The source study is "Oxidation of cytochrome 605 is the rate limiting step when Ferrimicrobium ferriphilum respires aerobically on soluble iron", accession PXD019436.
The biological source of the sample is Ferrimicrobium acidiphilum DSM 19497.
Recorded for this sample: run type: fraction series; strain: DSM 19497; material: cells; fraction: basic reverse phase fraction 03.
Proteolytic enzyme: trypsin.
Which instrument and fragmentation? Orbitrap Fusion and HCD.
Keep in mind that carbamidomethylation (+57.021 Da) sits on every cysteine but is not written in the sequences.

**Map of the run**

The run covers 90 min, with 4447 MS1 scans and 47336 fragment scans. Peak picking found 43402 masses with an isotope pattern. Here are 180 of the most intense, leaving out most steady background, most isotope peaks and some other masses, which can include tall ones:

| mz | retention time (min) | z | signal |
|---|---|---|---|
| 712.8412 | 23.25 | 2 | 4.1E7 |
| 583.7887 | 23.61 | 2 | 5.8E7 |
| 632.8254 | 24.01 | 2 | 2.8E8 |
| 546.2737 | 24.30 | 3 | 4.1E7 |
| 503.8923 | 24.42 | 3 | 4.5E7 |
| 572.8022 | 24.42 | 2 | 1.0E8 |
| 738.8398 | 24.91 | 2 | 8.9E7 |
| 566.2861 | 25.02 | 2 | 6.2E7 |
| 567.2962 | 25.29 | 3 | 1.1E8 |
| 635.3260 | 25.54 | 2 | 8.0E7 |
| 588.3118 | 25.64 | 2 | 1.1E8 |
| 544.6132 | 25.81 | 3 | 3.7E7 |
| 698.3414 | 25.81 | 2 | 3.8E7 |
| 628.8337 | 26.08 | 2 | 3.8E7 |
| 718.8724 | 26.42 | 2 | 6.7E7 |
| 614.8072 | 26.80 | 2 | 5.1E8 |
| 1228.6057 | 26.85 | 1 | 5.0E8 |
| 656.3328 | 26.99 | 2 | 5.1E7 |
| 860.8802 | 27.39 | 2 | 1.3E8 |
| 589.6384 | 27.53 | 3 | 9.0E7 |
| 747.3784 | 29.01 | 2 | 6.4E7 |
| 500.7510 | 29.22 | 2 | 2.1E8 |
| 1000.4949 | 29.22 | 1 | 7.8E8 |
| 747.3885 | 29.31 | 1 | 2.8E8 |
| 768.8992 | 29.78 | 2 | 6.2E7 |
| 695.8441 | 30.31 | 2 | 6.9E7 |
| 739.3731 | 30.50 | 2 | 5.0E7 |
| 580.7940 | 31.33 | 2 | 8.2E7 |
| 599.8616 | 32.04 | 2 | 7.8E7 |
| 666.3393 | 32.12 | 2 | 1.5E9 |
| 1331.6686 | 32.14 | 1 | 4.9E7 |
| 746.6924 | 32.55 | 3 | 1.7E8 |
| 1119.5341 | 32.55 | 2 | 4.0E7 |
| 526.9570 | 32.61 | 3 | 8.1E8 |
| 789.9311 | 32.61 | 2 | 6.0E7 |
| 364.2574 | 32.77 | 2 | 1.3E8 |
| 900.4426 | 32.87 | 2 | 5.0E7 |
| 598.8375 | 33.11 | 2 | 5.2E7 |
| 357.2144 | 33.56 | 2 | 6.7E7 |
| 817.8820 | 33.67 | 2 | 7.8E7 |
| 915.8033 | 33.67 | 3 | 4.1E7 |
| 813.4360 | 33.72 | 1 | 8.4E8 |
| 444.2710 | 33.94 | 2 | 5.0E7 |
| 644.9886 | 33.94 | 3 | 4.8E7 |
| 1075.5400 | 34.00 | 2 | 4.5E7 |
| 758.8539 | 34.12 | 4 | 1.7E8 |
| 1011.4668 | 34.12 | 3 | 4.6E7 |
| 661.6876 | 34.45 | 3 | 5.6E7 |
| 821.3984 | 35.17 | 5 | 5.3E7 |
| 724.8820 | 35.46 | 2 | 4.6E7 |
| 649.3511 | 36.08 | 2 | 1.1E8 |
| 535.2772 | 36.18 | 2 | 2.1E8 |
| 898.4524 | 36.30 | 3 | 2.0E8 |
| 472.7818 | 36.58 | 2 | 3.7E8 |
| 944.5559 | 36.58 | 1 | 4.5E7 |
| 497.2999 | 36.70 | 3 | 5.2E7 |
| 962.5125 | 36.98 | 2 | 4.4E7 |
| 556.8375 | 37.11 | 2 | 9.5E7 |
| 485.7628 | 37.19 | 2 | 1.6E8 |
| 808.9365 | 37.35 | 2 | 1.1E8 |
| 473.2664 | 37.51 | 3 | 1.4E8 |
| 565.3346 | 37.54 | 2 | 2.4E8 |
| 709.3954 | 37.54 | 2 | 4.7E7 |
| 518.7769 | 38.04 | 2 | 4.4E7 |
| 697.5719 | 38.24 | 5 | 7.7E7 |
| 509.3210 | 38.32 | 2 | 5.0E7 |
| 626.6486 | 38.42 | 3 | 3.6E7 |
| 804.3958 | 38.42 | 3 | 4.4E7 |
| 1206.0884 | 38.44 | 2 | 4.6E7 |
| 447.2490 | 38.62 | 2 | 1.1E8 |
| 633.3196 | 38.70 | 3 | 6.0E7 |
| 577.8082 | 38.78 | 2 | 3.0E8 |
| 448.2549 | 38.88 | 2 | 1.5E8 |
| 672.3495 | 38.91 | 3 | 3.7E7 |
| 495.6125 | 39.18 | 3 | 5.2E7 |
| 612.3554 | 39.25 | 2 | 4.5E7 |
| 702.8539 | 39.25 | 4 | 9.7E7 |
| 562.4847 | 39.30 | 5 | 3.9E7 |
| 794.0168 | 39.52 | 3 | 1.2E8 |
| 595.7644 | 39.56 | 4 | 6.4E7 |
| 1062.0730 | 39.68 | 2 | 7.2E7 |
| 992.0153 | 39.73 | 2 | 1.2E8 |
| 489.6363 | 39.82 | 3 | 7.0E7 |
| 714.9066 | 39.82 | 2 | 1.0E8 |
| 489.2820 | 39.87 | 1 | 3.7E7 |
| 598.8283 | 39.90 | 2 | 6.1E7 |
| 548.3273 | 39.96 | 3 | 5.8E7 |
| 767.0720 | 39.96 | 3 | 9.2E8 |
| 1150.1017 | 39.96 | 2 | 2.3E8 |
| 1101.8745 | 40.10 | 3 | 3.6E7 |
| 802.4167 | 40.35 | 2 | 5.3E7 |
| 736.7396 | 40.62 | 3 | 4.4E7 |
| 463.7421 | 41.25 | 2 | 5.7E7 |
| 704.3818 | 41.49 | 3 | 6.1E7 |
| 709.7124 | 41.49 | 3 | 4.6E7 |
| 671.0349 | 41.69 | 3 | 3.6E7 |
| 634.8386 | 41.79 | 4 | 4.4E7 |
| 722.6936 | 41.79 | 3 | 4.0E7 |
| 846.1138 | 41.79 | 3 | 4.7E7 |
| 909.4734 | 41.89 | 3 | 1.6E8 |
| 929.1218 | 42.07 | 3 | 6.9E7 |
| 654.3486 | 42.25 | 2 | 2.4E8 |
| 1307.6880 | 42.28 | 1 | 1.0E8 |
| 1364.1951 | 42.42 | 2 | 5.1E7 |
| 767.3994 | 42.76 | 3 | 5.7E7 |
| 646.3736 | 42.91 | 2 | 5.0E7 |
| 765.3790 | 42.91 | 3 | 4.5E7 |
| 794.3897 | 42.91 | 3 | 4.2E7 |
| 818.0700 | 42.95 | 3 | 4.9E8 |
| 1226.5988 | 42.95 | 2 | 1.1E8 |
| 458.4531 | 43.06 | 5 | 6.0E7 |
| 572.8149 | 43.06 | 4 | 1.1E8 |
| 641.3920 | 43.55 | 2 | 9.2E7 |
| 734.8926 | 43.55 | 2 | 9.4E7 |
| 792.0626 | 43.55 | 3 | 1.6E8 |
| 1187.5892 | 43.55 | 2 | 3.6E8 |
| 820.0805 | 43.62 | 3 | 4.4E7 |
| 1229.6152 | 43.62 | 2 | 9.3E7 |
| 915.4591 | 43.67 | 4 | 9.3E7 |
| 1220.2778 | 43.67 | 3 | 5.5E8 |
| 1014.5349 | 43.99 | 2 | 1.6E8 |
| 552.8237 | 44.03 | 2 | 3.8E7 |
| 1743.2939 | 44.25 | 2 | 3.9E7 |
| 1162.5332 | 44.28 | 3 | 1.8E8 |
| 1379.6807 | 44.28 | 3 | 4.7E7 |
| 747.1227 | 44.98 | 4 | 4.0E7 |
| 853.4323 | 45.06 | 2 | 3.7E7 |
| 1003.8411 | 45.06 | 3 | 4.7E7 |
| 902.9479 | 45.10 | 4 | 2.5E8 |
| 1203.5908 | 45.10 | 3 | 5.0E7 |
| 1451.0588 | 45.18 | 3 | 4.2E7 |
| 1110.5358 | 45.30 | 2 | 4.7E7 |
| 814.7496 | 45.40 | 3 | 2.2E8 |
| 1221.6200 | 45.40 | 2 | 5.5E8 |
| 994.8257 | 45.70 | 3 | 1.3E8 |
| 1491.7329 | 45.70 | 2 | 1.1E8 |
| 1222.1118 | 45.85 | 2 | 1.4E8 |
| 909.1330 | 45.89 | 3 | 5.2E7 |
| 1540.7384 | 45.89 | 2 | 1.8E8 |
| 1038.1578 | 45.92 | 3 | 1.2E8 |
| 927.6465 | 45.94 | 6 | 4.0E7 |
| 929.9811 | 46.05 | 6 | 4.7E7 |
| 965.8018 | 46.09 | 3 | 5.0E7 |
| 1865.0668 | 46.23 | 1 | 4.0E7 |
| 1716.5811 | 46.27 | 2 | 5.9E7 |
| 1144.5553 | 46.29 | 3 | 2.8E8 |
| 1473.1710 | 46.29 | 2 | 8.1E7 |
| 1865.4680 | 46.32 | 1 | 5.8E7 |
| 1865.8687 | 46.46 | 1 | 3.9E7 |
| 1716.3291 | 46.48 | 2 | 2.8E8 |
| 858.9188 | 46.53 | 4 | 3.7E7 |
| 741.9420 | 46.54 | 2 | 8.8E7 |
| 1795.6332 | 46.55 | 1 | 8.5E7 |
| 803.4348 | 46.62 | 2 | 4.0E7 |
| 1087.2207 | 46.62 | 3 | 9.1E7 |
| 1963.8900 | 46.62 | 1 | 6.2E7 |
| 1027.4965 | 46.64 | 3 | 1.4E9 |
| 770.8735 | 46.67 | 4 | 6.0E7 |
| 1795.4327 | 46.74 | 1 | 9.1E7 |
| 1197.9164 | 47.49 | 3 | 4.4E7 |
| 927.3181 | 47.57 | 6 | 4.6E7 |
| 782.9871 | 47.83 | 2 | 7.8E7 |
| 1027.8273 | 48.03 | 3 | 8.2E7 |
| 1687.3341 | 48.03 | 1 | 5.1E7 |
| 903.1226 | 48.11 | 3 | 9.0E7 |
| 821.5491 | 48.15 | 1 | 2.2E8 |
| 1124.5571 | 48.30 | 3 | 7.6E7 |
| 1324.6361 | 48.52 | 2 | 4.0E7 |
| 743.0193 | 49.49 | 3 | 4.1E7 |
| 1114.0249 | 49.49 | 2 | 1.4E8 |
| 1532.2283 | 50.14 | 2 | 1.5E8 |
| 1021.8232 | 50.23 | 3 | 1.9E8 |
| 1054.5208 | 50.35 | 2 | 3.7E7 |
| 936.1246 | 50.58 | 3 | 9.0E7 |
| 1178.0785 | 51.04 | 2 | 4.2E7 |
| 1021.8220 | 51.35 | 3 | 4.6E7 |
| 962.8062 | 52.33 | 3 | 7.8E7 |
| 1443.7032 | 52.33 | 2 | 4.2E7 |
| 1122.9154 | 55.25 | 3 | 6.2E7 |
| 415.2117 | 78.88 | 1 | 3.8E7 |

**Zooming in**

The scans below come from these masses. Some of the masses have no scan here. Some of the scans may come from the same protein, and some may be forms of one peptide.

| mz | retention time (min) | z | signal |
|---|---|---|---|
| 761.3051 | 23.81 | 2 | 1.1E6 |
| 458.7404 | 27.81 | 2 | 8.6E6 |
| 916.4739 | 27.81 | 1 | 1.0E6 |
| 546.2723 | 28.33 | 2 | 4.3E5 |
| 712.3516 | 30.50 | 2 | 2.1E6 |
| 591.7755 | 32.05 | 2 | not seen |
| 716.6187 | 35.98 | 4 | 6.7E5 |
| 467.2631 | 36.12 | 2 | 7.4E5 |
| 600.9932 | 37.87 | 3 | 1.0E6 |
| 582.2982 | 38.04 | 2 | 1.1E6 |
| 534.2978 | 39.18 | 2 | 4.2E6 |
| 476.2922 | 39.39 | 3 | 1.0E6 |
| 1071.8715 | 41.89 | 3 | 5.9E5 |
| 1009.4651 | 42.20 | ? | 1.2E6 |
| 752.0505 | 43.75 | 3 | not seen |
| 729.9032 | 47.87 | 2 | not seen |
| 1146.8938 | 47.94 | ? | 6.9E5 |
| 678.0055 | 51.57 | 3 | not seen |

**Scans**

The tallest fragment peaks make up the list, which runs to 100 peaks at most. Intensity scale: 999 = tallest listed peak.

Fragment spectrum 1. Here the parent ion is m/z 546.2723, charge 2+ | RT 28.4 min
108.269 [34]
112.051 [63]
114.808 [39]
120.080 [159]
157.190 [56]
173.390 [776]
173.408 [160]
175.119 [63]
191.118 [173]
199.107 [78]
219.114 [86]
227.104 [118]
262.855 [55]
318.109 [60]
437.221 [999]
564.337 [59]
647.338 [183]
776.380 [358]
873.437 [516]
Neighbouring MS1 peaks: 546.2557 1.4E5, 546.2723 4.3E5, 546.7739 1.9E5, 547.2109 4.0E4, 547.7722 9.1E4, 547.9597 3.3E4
Top hit: FAPEEQ(+0.98)LTR
Probability correct: 0.90
Other possibilities: none close
Protein: DNA ligase (ligA, A0A0D8FYL9)
Annotated peaks: 120.080 = imm. F; 175.119 = y1; 191.118 = a2; 199.107 = internal PE-CO; 219.114 = b2; 227.104 = internal PE; 437.221 = y7^2; 647.338 = y5; 776.380 = y6; 873.437 = y7

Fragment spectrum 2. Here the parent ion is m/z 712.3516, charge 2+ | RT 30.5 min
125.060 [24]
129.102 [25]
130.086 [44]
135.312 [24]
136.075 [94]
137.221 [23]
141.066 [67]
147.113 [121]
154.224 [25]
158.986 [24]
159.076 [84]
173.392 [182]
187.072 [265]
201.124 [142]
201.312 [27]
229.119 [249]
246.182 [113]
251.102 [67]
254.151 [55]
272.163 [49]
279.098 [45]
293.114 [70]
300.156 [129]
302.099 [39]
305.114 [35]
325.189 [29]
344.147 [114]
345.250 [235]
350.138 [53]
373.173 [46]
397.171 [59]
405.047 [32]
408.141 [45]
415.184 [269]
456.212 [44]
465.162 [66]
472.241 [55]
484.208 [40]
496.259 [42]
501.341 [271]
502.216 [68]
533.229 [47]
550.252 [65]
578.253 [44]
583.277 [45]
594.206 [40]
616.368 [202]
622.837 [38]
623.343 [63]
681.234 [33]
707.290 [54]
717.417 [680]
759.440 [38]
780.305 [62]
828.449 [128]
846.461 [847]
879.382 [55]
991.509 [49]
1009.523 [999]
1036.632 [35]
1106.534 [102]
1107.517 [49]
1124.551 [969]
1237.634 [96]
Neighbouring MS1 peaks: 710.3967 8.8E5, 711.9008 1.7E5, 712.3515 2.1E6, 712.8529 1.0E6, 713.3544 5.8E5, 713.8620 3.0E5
Top hit: ADLDYETDGVVVK
Probability correct: 0.99
Other possibilities: none close
Protein: DNA ligase (ligA, A0A0D8FYL9)
Annotated peaks: 129.102 = y1-H2O; 130.086 = y1-NH3; 136.075 = imm. Y; 147.113 = y1; 159.076 = a2; 187.072 = b2; 201.124 = internal DL-CO; 229.119 = internal DL; 246.182 = y2; 251.102 = internal DY-CO; 272.163 = a3; 279.098 = internal DY; 293.114 = internal YE; 300.156 = b3; 344.147 = internal DLD; 345.250 = y3; 373.173 = internal TDGV; 397.171 = b4-H2O; 408.141 = internal DYE; 415.184 = b4; 496.259 = y9-H2O^2; 501.341 = y5; 550.252 = a5; 578.253 = b5; 616.368 = y6; 707.290 = b6; 717.417 = y7; 828.449 = y8-H2O; 846.461 = y8; 991.509 = y9-H2O; 1009.523 = y9; 1106.534 = y10-H2O; 1107.517 = y10-NH3; 1124.551 = y10; 1237.634 = y11

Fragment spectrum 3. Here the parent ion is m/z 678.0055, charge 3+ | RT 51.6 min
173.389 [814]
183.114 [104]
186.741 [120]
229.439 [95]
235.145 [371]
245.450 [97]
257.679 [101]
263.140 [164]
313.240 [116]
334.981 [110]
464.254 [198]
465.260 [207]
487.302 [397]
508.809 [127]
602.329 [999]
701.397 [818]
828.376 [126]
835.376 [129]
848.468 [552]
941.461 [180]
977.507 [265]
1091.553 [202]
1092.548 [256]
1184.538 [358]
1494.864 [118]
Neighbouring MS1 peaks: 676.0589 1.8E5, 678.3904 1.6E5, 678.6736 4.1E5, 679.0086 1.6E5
Top hit: YVSTETFLNEFVDAIQR
Probability correct: 0.99
Other possibilities: none close
Protein: Chromosomal replication initiator protein DnaA (dnaA1, A0A0D8FTJ1)
Annotated peaks: 235.145 = a2; 263.140 = b2; 487.302 = y4; 602.329 = y5; 701.397 = y6; 828.376 = b7; 848.468 = y7; 941.461 = b8; 977.507 = y8; 1091.553 = y9; 1092.548 = y9+i; 1184.538 = b10

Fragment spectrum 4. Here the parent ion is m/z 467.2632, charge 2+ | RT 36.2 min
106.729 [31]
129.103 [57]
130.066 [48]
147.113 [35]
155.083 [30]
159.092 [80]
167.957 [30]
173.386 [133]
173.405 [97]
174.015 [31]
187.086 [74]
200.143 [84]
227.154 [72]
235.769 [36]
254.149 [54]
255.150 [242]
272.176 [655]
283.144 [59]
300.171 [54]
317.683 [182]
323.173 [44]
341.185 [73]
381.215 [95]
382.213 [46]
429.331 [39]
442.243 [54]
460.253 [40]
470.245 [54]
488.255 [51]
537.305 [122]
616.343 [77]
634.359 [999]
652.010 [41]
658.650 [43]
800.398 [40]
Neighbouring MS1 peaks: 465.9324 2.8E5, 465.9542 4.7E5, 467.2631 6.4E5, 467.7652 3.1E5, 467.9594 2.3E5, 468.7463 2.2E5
Top hit: WIPGVSFK
Probability correct: 0.95
Other possibilities: none close
Protein: Uncharacterized protein (FEAC_26860, A0A0D8FRK7)
Annotated peaks: 129.103 = y1-H2O; 147.113 = y1; 155.083 = internal PG; 159.092 = imm. W; 254.149 = internal PGV; 272.176 = a2; 300.171 = b2; 317.683 = y6^2; 341.185 = internal PGVS; 381.215 = y3; 488.255 = internal PGVSF; 537.305 = y5; 616.343 = y6-H2O; 634.359 = y6

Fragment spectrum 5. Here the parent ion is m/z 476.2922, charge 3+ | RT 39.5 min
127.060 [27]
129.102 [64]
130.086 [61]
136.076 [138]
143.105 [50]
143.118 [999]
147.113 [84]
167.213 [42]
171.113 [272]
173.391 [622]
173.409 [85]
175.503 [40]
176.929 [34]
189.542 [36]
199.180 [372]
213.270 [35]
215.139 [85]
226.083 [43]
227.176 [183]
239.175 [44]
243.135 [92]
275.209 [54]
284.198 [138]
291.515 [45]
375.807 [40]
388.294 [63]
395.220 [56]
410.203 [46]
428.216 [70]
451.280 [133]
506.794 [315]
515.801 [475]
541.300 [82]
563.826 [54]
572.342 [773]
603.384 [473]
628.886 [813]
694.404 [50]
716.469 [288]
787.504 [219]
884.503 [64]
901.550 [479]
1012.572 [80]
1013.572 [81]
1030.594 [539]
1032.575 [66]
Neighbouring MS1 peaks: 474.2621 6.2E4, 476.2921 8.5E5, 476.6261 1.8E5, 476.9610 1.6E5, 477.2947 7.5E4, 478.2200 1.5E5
Top hit: GLLLENALSQLKK
Probability correct: 0.99
Other possibilities: none close
Protein: MerR family regulatory protein (FEAC_03430, A0A0D8FXU3)
Annotated peaks: 129.102 = y1-H2O; 130.086 = y1-NH3; 143.118 = a2; 147.113 = y1; 171.113 = b2; 199.180 = internal LL-CO; 215.139 = internal LE-CO; 227.176 = internal LL; 243.135 = internal LE; 275.209 = y2; 284.198 = b3; 388.294 = y3; 428.216 = internal LENA; 451.280 = y8^2; 506.794 = y9-H2O^2; 515.801 = y9^2; 563.826 = y10-NH3^2; 572.342 = y10^2; 603.384 = y5; 628.886 = y11^2; 716.469 = y6; 787.504 = y7; 901.550 = y8; 1013.572 = y9-NH3; 1030.594 = y9

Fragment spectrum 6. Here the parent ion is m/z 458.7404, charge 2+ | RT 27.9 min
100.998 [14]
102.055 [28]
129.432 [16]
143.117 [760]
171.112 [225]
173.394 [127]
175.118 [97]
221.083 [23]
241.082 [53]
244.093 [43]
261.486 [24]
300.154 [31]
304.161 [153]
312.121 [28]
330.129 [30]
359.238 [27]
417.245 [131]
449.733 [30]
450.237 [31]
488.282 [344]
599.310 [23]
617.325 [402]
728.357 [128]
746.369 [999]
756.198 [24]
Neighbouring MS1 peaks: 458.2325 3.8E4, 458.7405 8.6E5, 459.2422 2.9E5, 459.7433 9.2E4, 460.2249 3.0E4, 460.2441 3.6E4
Top hit: GLEELAER
Probability correct: 0.98
Other possibilities: none close
Protein: Transcription-repair-coupling factor (mfd, A0A0D8FXS6)
Annotated peaks: 102.055 = imm. E; 143.117 = a2; 171.112 = b2; 175.118 = y1; 300.154 = b3; 304.161 = y2; 449.733 = parent-H2O^2; 450.237 = parent-H2O^2+i; 488.282 = y4; 599.310 = y5-H2O; 617.325 = y5; 728.357 = y6-H2O; 746.369 = y6

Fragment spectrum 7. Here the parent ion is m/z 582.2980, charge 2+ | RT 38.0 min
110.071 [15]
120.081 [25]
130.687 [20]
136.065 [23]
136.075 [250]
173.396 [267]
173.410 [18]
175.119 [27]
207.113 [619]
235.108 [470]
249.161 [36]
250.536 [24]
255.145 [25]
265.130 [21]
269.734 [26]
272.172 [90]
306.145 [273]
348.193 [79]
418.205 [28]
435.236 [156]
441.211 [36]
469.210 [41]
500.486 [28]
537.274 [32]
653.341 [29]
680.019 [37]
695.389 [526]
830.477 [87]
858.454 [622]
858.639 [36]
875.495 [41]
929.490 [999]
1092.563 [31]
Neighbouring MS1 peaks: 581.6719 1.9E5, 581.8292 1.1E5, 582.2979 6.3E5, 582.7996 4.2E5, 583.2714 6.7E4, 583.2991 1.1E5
Top hit: AYAYLFYPR
Probability correct: 0.99
Other possibilities: none close
Protein: Transcription-repair-coupling factor (mfd, A0A0D8FXS6)
Annotated peaks: 120.081 = imm. F; 136.075 = imm. Y; 175.119 = y1; 207.113 = a2; 235.108 = b2; 255.145 = y2-NH3; 272.172 = y2; 306.145 = b3; 348.193 = internal AYL; 418.205 = y3-NH3; 435.236 = y3; 441.211 = a4; 469.210 = b4; 695.389 = y5; 858.454 = y6; 929.490 = y7; 1092.563 = y8

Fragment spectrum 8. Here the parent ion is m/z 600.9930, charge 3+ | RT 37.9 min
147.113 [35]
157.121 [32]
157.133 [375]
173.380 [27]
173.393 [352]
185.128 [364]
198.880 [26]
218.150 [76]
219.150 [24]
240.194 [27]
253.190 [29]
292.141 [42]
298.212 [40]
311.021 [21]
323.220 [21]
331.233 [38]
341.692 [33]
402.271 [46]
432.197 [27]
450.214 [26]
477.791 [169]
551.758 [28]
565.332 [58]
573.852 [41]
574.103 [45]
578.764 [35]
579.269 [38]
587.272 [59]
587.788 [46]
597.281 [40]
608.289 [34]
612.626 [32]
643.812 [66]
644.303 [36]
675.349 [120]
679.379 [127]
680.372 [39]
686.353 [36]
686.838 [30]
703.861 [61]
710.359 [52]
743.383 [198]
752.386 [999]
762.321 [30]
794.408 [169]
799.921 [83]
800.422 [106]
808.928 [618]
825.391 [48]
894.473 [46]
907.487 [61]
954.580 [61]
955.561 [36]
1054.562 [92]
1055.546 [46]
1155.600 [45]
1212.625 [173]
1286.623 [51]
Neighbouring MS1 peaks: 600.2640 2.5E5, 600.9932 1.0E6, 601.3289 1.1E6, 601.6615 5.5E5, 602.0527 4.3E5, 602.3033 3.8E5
Top hit: ALLPGHGTFLDNYALAK
Probability correct: 0.99
Other possibilities: none close
Protein: Uncharacterized protein (FEAC_05160, A0A0D8FYS2)
Annotated peaks: 147.113 = y1; 157.133 = a2; 185.128 = b2; 218.150 = y2; 292.141 = internal PGH; 298.212 = b3; 331.233 = y3; 402.271 = y4; 450.214 = internal PGHGT; 565.332 = y5; 597.281 = internal PGHGTF; 675.349 = y12^2; 679.379 = y6; 703.861 = y13^2; 743.383 = y14-H2O^2; 752.386 = y14^2; 794.408 = y7; 799.921 = y15-H2O^2; 800.422 = y15-NH3^2; 808.928 = y15^2; 894.473 = b9; 907.487 = y8; 1054.562 = y9; 1155.600 = y10; 1212.625 = y11

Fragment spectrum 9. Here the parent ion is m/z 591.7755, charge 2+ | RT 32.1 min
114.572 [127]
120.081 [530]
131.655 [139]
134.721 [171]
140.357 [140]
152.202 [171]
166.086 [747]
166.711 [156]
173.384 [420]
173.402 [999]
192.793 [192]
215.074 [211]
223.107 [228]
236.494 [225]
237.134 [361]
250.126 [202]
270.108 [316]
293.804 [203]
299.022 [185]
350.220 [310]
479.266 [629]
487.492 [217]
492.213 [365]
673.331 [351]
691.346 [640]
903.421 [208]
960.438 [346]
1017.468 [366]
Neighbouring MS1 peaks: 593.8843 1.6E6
Top hit: VHLEPDPDGGF
Probability correct: 0.99
Other possibilities: none close
Protein: Peroxiredoxin OsmC (osmC, A0A0D8FQ95)
Annotated peaks: 120.081 = imm. F; 166.086 = y1; 223.107 = y2; 237.134 = b2; 270.108 = internal PDG; 350.220 = b3; 479.266 = b4; 492.213 = y5; 673.331 = b6-H2O; 691.346 = b6; 903.421 = b8; 960.438 = b9; 1017.468 = b10

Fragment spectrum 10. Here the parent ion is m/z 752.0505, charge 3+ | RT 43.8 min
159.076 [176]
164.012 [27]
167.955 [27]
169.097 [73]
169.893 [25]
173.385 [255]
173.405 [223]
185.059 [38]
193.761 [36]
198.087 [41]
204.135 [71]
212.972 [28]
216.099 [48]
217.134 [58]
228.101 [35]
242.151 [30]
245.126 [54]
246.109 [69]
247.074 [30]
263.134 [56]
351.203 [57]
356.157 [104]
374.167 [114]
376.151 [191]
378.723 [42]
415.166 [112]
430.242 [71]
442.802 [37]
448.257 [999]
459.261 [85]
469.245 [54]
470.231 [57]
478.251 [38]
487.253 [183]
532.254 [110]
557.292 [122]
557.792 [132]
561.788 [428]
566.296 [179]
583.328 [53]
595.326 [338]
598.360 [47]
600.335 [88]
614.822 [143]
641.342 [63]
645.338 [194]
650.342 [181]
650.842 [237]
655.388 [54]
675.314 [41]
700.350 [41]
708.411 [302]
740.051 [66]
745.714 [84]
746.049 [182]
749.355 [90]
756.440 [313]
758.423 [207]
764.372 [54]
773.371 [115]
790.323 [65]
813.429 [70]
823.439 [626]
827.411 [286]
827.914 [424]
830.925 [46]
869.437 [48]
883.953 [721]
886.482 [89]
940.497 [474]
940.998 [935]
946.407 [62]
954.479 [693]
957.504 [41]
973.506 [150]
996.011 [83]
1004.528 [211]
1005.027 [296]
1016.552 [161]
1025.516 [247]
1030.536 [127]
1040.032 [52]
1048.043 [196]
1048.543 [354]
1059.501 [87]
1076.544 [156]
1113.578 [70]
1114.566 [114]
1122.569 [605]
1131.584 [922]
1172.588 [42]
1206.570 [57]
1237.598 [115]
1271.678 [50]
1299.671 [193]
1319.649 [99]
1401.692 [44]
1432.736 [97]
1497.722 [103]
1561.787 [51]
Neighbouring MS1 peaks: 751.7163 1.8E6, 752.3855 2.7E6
Top hit: TGSQLLRPYDPAMDLFPFGK picked at isotope +1
Probability correct: 0.99
Other possibilities: none close
Protein: Guanidinobutyrase (gbh, A0A0D8FTS3)
Annotated peaks: 159.076 = b2; 169.097 = internal PA; 198.087 = internal SQ-H2O; 204.135 = y2; 216.099 = internal SQ; 228.101 = b3-H2O; 242.151 = internal QL; 246.109 = b3; 247.074 = internal MD; 351.203 = y3; 356.157 = b4-H2O; 374.167 = b4; 376.151 = internal PYD; 378.723 = b7^2; 415.166 = internal DPAM; 448.257 = y4; 459.261 = a5; 469.245 = b5-H2O; 470.231 = b5-NH3; 487.253 = b5; 532.254 = internal RPYD; 557.292 = b10-H2O^2; 557.792 = b10-H2O^2+i; 561.788 = y10^2; 566.296 = b10^2; 595.326 = y5; 600.335 = b6; 614.822 = b11^2; 641.342 = b12-H2O^2; 650.342 = b12^2; 650.842 = b12^2+i; 708.411 = y6; 745.714 = parent-H2O^3; 746.049 = parent-NH3^3; 749.355 = y13^2; 756.440 = b7; 764.372 = b14-H2O^2; 773.371 = b14^2; 823.439 = y7; 827.411 = y14^2; 827.914 = y14^2+i; 883.953 = y15^2; 940.497 = y16^2; 940.998 = y16^2+i; 954.479 = y8; 996.011 = y17-NH3^2; 1004.528 = y17^2; 1005.027 = y17^2+i; 1016.552 = b9; 1025.516 = y9; 1048.043 = y18^2; 1048.543 = y18^2+i; 1076.544 = y19^2; 1113.578 = b10-H2O; 1114.566 = b10-NH3; 1122.569 = y10; 1131.584 = b10; 1237.598 = y11; 1271.678 = a12; 1299.671 = b12; 1497.722 = y13

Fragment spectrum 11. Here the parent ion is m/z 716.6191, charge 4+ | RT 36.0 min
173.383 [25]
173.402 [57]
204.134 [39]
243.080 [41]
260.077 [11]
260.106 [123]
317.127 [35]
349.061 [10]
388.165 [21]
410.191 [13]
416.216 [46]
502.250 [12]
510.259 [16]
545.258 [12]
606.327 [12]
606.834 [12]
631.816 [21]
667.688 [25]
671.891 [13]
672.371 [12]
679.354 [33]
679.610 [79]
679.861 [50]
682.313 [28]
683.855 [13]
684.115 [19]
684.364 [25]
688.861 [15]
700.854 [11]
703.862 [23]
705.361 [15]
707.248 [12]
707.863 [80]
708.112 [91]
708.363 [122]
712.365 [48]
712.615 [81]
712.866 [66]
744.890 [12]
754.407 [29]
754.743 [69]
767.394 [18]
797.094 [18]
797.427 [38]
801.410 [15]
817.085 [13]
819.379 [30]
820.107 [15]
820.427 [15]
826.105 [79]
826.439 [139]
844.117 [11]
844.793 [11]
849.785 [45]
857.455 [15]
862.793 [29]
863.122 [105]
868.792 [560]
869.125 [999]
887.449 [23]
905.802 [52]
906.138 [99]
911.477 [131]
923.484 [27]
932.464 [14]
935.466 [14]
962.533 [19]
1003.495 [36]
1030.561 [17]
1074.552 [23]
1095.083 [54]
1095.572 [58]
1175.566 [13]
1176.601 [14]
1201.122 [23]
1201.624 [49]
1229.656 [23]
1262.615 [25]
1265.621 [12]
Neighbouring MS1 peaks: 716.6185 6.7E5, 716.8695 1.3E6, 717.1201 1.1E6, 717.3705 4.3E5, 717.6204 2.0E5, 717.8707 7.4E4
Top hit: MQGASQLFRPTLSAISTAAIHHEPDGK
Probability correct: 0.99
Other possibilities: none close
Protein: Molybdopterin molybdenumtransferase (moeA, A0A0D8FYS6)
Annotated peaks: 204.134 = y2; 243.080 = b2-NH3; 260.106 = b2; 317.127 = b3; 388.165 = b4; 410.191 = y7^2; 416.216 = y4; 502.250 = y9^2; 510.259 = b9^2; 545.258 = y5; 631.816 = y12^2; 667.688 = y19^3; 679.354 = y13-H2O^2; 679.861 = y13-H2O^2+i; 682.313 = y6; 683.855 = y26^4; 700.854 = b13-NH3^2; 712.365 = parent-NH3^4; 712.615 = parent-NH3^4+i; 712.866 = parent-NH3^4+2i; 744.890 = b14^2; 754.407 = y21^3; 754.743 = y21^3+i; 767.394 = y15^2; 797.094 = y22^3; 797.427 = y22^3+i; 819.379 = y7; 826.105 = y23^3; 826.439 = y23^3+i; 849.785 = y24^3; 868.792 = y25^3; 869.125 = y25^3+i; 887.449 = b25^3; 911.477 = y26^3; 932.464 = y8; 1003.495 = y9; 1175.566 = y11; 1229.656 = y23-H2O^2; 1262.615 = y12

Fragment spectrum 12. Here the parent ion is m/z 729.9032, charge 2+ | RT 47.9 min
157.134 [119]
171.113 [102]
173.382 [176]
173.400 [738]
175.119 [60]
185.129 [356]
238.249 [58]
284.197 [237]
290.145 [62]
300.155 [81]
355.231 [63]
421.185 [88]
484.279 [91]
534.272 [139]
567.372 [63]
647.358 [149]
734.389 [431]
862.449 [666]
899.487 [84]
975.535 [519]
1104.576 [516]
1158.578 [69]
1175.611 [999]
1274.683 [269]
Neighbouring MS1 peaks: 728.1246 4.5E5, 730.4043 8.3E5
Top hit: ALVAELQSLLMDR
Probability correct: 0.99
Other possibilities: none close
Protein: Ribosomal RNA small subunit methyltransferase A (rsmA, A0A0D8FX85)
Annotated peaks: 157.134 = a2; 171.113 = internal VA; 175.119 = y1; 185.129 = b2; 284.197 = b3; 290.145 = y2; 300.155 = internal VAE; 355.231 = b4; 421.185 = y3; 484.279 = b5; 534.272 = y4; 647.358 = y5; 734.389 = y6; 862.449 = y7; 975.535 = y8; 1104.576 = y9; 1158.578 = y10-NH3; 1175.611 = y10; 1274.683 = y11

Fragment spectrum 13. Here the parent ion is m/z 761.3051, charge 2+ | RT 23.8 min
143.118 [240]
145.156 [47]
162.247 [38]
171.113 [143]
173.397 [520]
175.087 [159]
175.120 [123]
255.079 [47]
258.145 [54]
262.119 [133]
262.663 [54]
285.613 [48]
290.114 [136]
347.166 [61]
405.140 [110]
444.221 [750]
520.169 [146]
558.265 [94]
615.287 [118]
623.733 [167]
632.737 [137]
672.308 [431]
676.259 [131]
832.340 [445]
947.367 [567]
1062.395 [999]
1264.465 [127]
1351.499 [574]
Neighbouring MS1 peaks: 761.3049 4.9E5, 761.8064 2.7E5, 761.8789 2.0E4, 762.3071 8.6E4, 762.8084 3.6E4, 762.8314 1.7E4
Top hit: no confident match

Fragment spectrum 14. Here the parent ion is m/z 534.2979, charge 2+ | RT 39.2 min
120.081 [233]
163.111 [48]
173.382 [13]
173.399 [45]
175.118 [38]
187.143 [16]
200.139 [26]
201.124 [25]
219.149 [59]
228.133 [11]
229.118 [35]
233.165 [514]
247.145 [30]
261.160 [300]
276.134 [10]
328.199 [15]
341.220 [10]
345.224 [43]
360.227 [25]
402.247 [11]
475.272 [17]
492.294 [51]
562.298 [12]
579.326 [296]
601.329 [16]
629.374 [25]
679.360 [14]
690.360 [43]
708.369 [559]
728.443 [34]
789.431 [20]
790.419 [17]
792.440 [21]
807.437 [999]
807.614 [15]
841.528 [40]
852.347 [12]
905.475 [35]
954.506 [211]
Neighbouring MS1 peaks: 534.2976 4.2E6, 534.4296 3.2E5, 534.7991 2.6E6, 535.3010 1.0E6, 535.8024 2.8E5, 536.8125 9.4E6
Top hit: LFVESFGLR
Probability correct: 0.99
Other possibilities: none close
Protein: DNA polymerase I (polA, A0A0D8FRM4)
Annotated peaks: 120.081 = imm. F; 175.118 = y1; 201.124 = internal VE-CO; 219.149 = internal FV-CO; 229.118 = internal VE; 233.165 = a2; 247.145 = internal FV; 261.160 = b2; 328.199 = y3-NH3; 345.224 = y3; 360.227 = b3; 475.272 = y4-NH3; 492.294 = y4; 562.298 = y5-NH3; 579.326 = y5; 690.360 = y6-H2O; 708.369 = y6; 789.431 = y7-H2O; 807.437 = y7; 954.506 = y8

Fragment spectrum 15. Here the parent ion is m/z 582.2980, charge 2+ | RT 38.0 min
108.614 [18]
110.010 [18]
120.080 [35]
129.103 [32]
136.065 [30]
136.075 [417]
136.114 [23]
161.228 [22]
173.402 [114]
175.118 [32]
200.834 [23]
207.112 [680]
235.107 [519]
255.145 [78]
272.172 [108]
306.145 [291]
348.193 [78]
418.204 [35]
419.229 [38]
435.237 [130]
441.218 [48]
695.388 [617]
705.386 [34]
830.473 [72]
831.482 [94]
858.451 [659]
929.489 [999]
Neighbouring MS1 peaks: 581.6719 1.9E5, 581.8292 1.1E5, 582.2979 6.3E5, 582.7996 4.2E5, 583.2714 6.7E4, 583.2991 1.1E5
The same precursor as scan 7 and at about the same time. Recurring here: that scan's b2, b3, y1, y2, y3, y5, y6 and y7.
Top hit: AYAYLFYPR
Probability correct: 0.99
Other possibilities: none close
Protein: Transcription-repair-coupling factor (mfd, A0A0D8FXS6)
Annotated peaks: 120.080 = imm. F; 136.075 = imm. Y; 175.118 = y1; 207.112 = a2; 235.107 = b2; 255.145 = y2-NH3; 272.172 = y2; 306.145 = b3; 348.193 = internal AYL; 435.237 = y3; 695.388 = y5; 858.451 = y6; 929.489 = y7

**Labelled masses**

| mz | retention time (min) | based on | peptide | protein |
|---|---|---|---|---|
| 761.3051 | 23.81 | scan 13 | unknown | - |
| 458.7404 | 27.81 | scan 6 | GLEELAER | mfd |
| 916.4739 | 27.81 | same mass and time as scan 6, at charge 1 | GLEELAER | mfd |
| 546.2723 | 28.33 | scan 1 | FAPEEQ(+0.98)LTR | ligA |
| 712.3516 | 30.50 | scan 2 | ADLDYETDGVVVK | ligA |
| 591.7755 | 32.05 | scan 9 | VHLEPDPDGGF | osmC |
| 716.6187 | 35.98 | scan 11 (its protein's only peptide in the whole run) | MQGASQLFRPTLSAISTAAIHHEPDGK | moeA (rests on one peptide) |
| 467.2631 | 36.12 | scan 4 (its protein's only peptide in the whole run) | WIPGVSFK | Uncharacterized protein (A0A0D8FRK7) (rests on one peptide) |
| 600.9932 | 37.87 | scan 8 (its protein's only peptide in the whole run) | ALLPGHGTFLDNYALAK | Uncharacterized protein (A0A0D8FYS2) (rests on one peptide) |
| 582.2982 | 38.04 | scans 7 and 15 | AYAYLFYPR | mfd |
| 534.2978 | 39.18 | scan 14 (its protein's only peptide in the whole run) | LFVESFGLR | polA (rests on one peptide) |
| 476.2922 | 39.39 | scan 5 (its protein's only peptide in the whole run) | GLLLENALSQLKK | MerR family regulatory protein (A0A0D8FXU3) (rests on one peptide) |
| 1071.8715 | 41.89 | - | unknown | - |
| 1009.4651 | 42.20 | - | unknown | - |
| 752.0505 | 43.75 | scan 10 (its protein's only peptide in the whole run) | TGSQLLRPYDPAMDLFPFGK picked at isotope +1 | gbh (rests on one peptide) |
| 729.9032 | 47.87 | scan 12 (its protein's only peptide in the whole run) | ALVAELQSLLMDR | rsmA (rests on one peptide) |
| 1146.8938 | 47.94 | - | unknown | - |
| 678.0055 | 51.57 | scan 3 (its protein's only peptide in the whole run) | YVSTETFLNEFVDAIQR | dnaA1 (rests on one peptide) |

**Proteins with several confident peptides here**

- Scans 1 and 2: 2 peptides of DNA ligase (ligA, A0A0D8FYL9). These scans cover residues 264-276 and 301-309 of its 654 residues.
- Scans 6, 7 and 15: 2 peptides of Transcription-repair-coupling factor (mfd, A0A0D8FXS6). These scans cover residues 228-235 and 893-901 of its 1126 residues.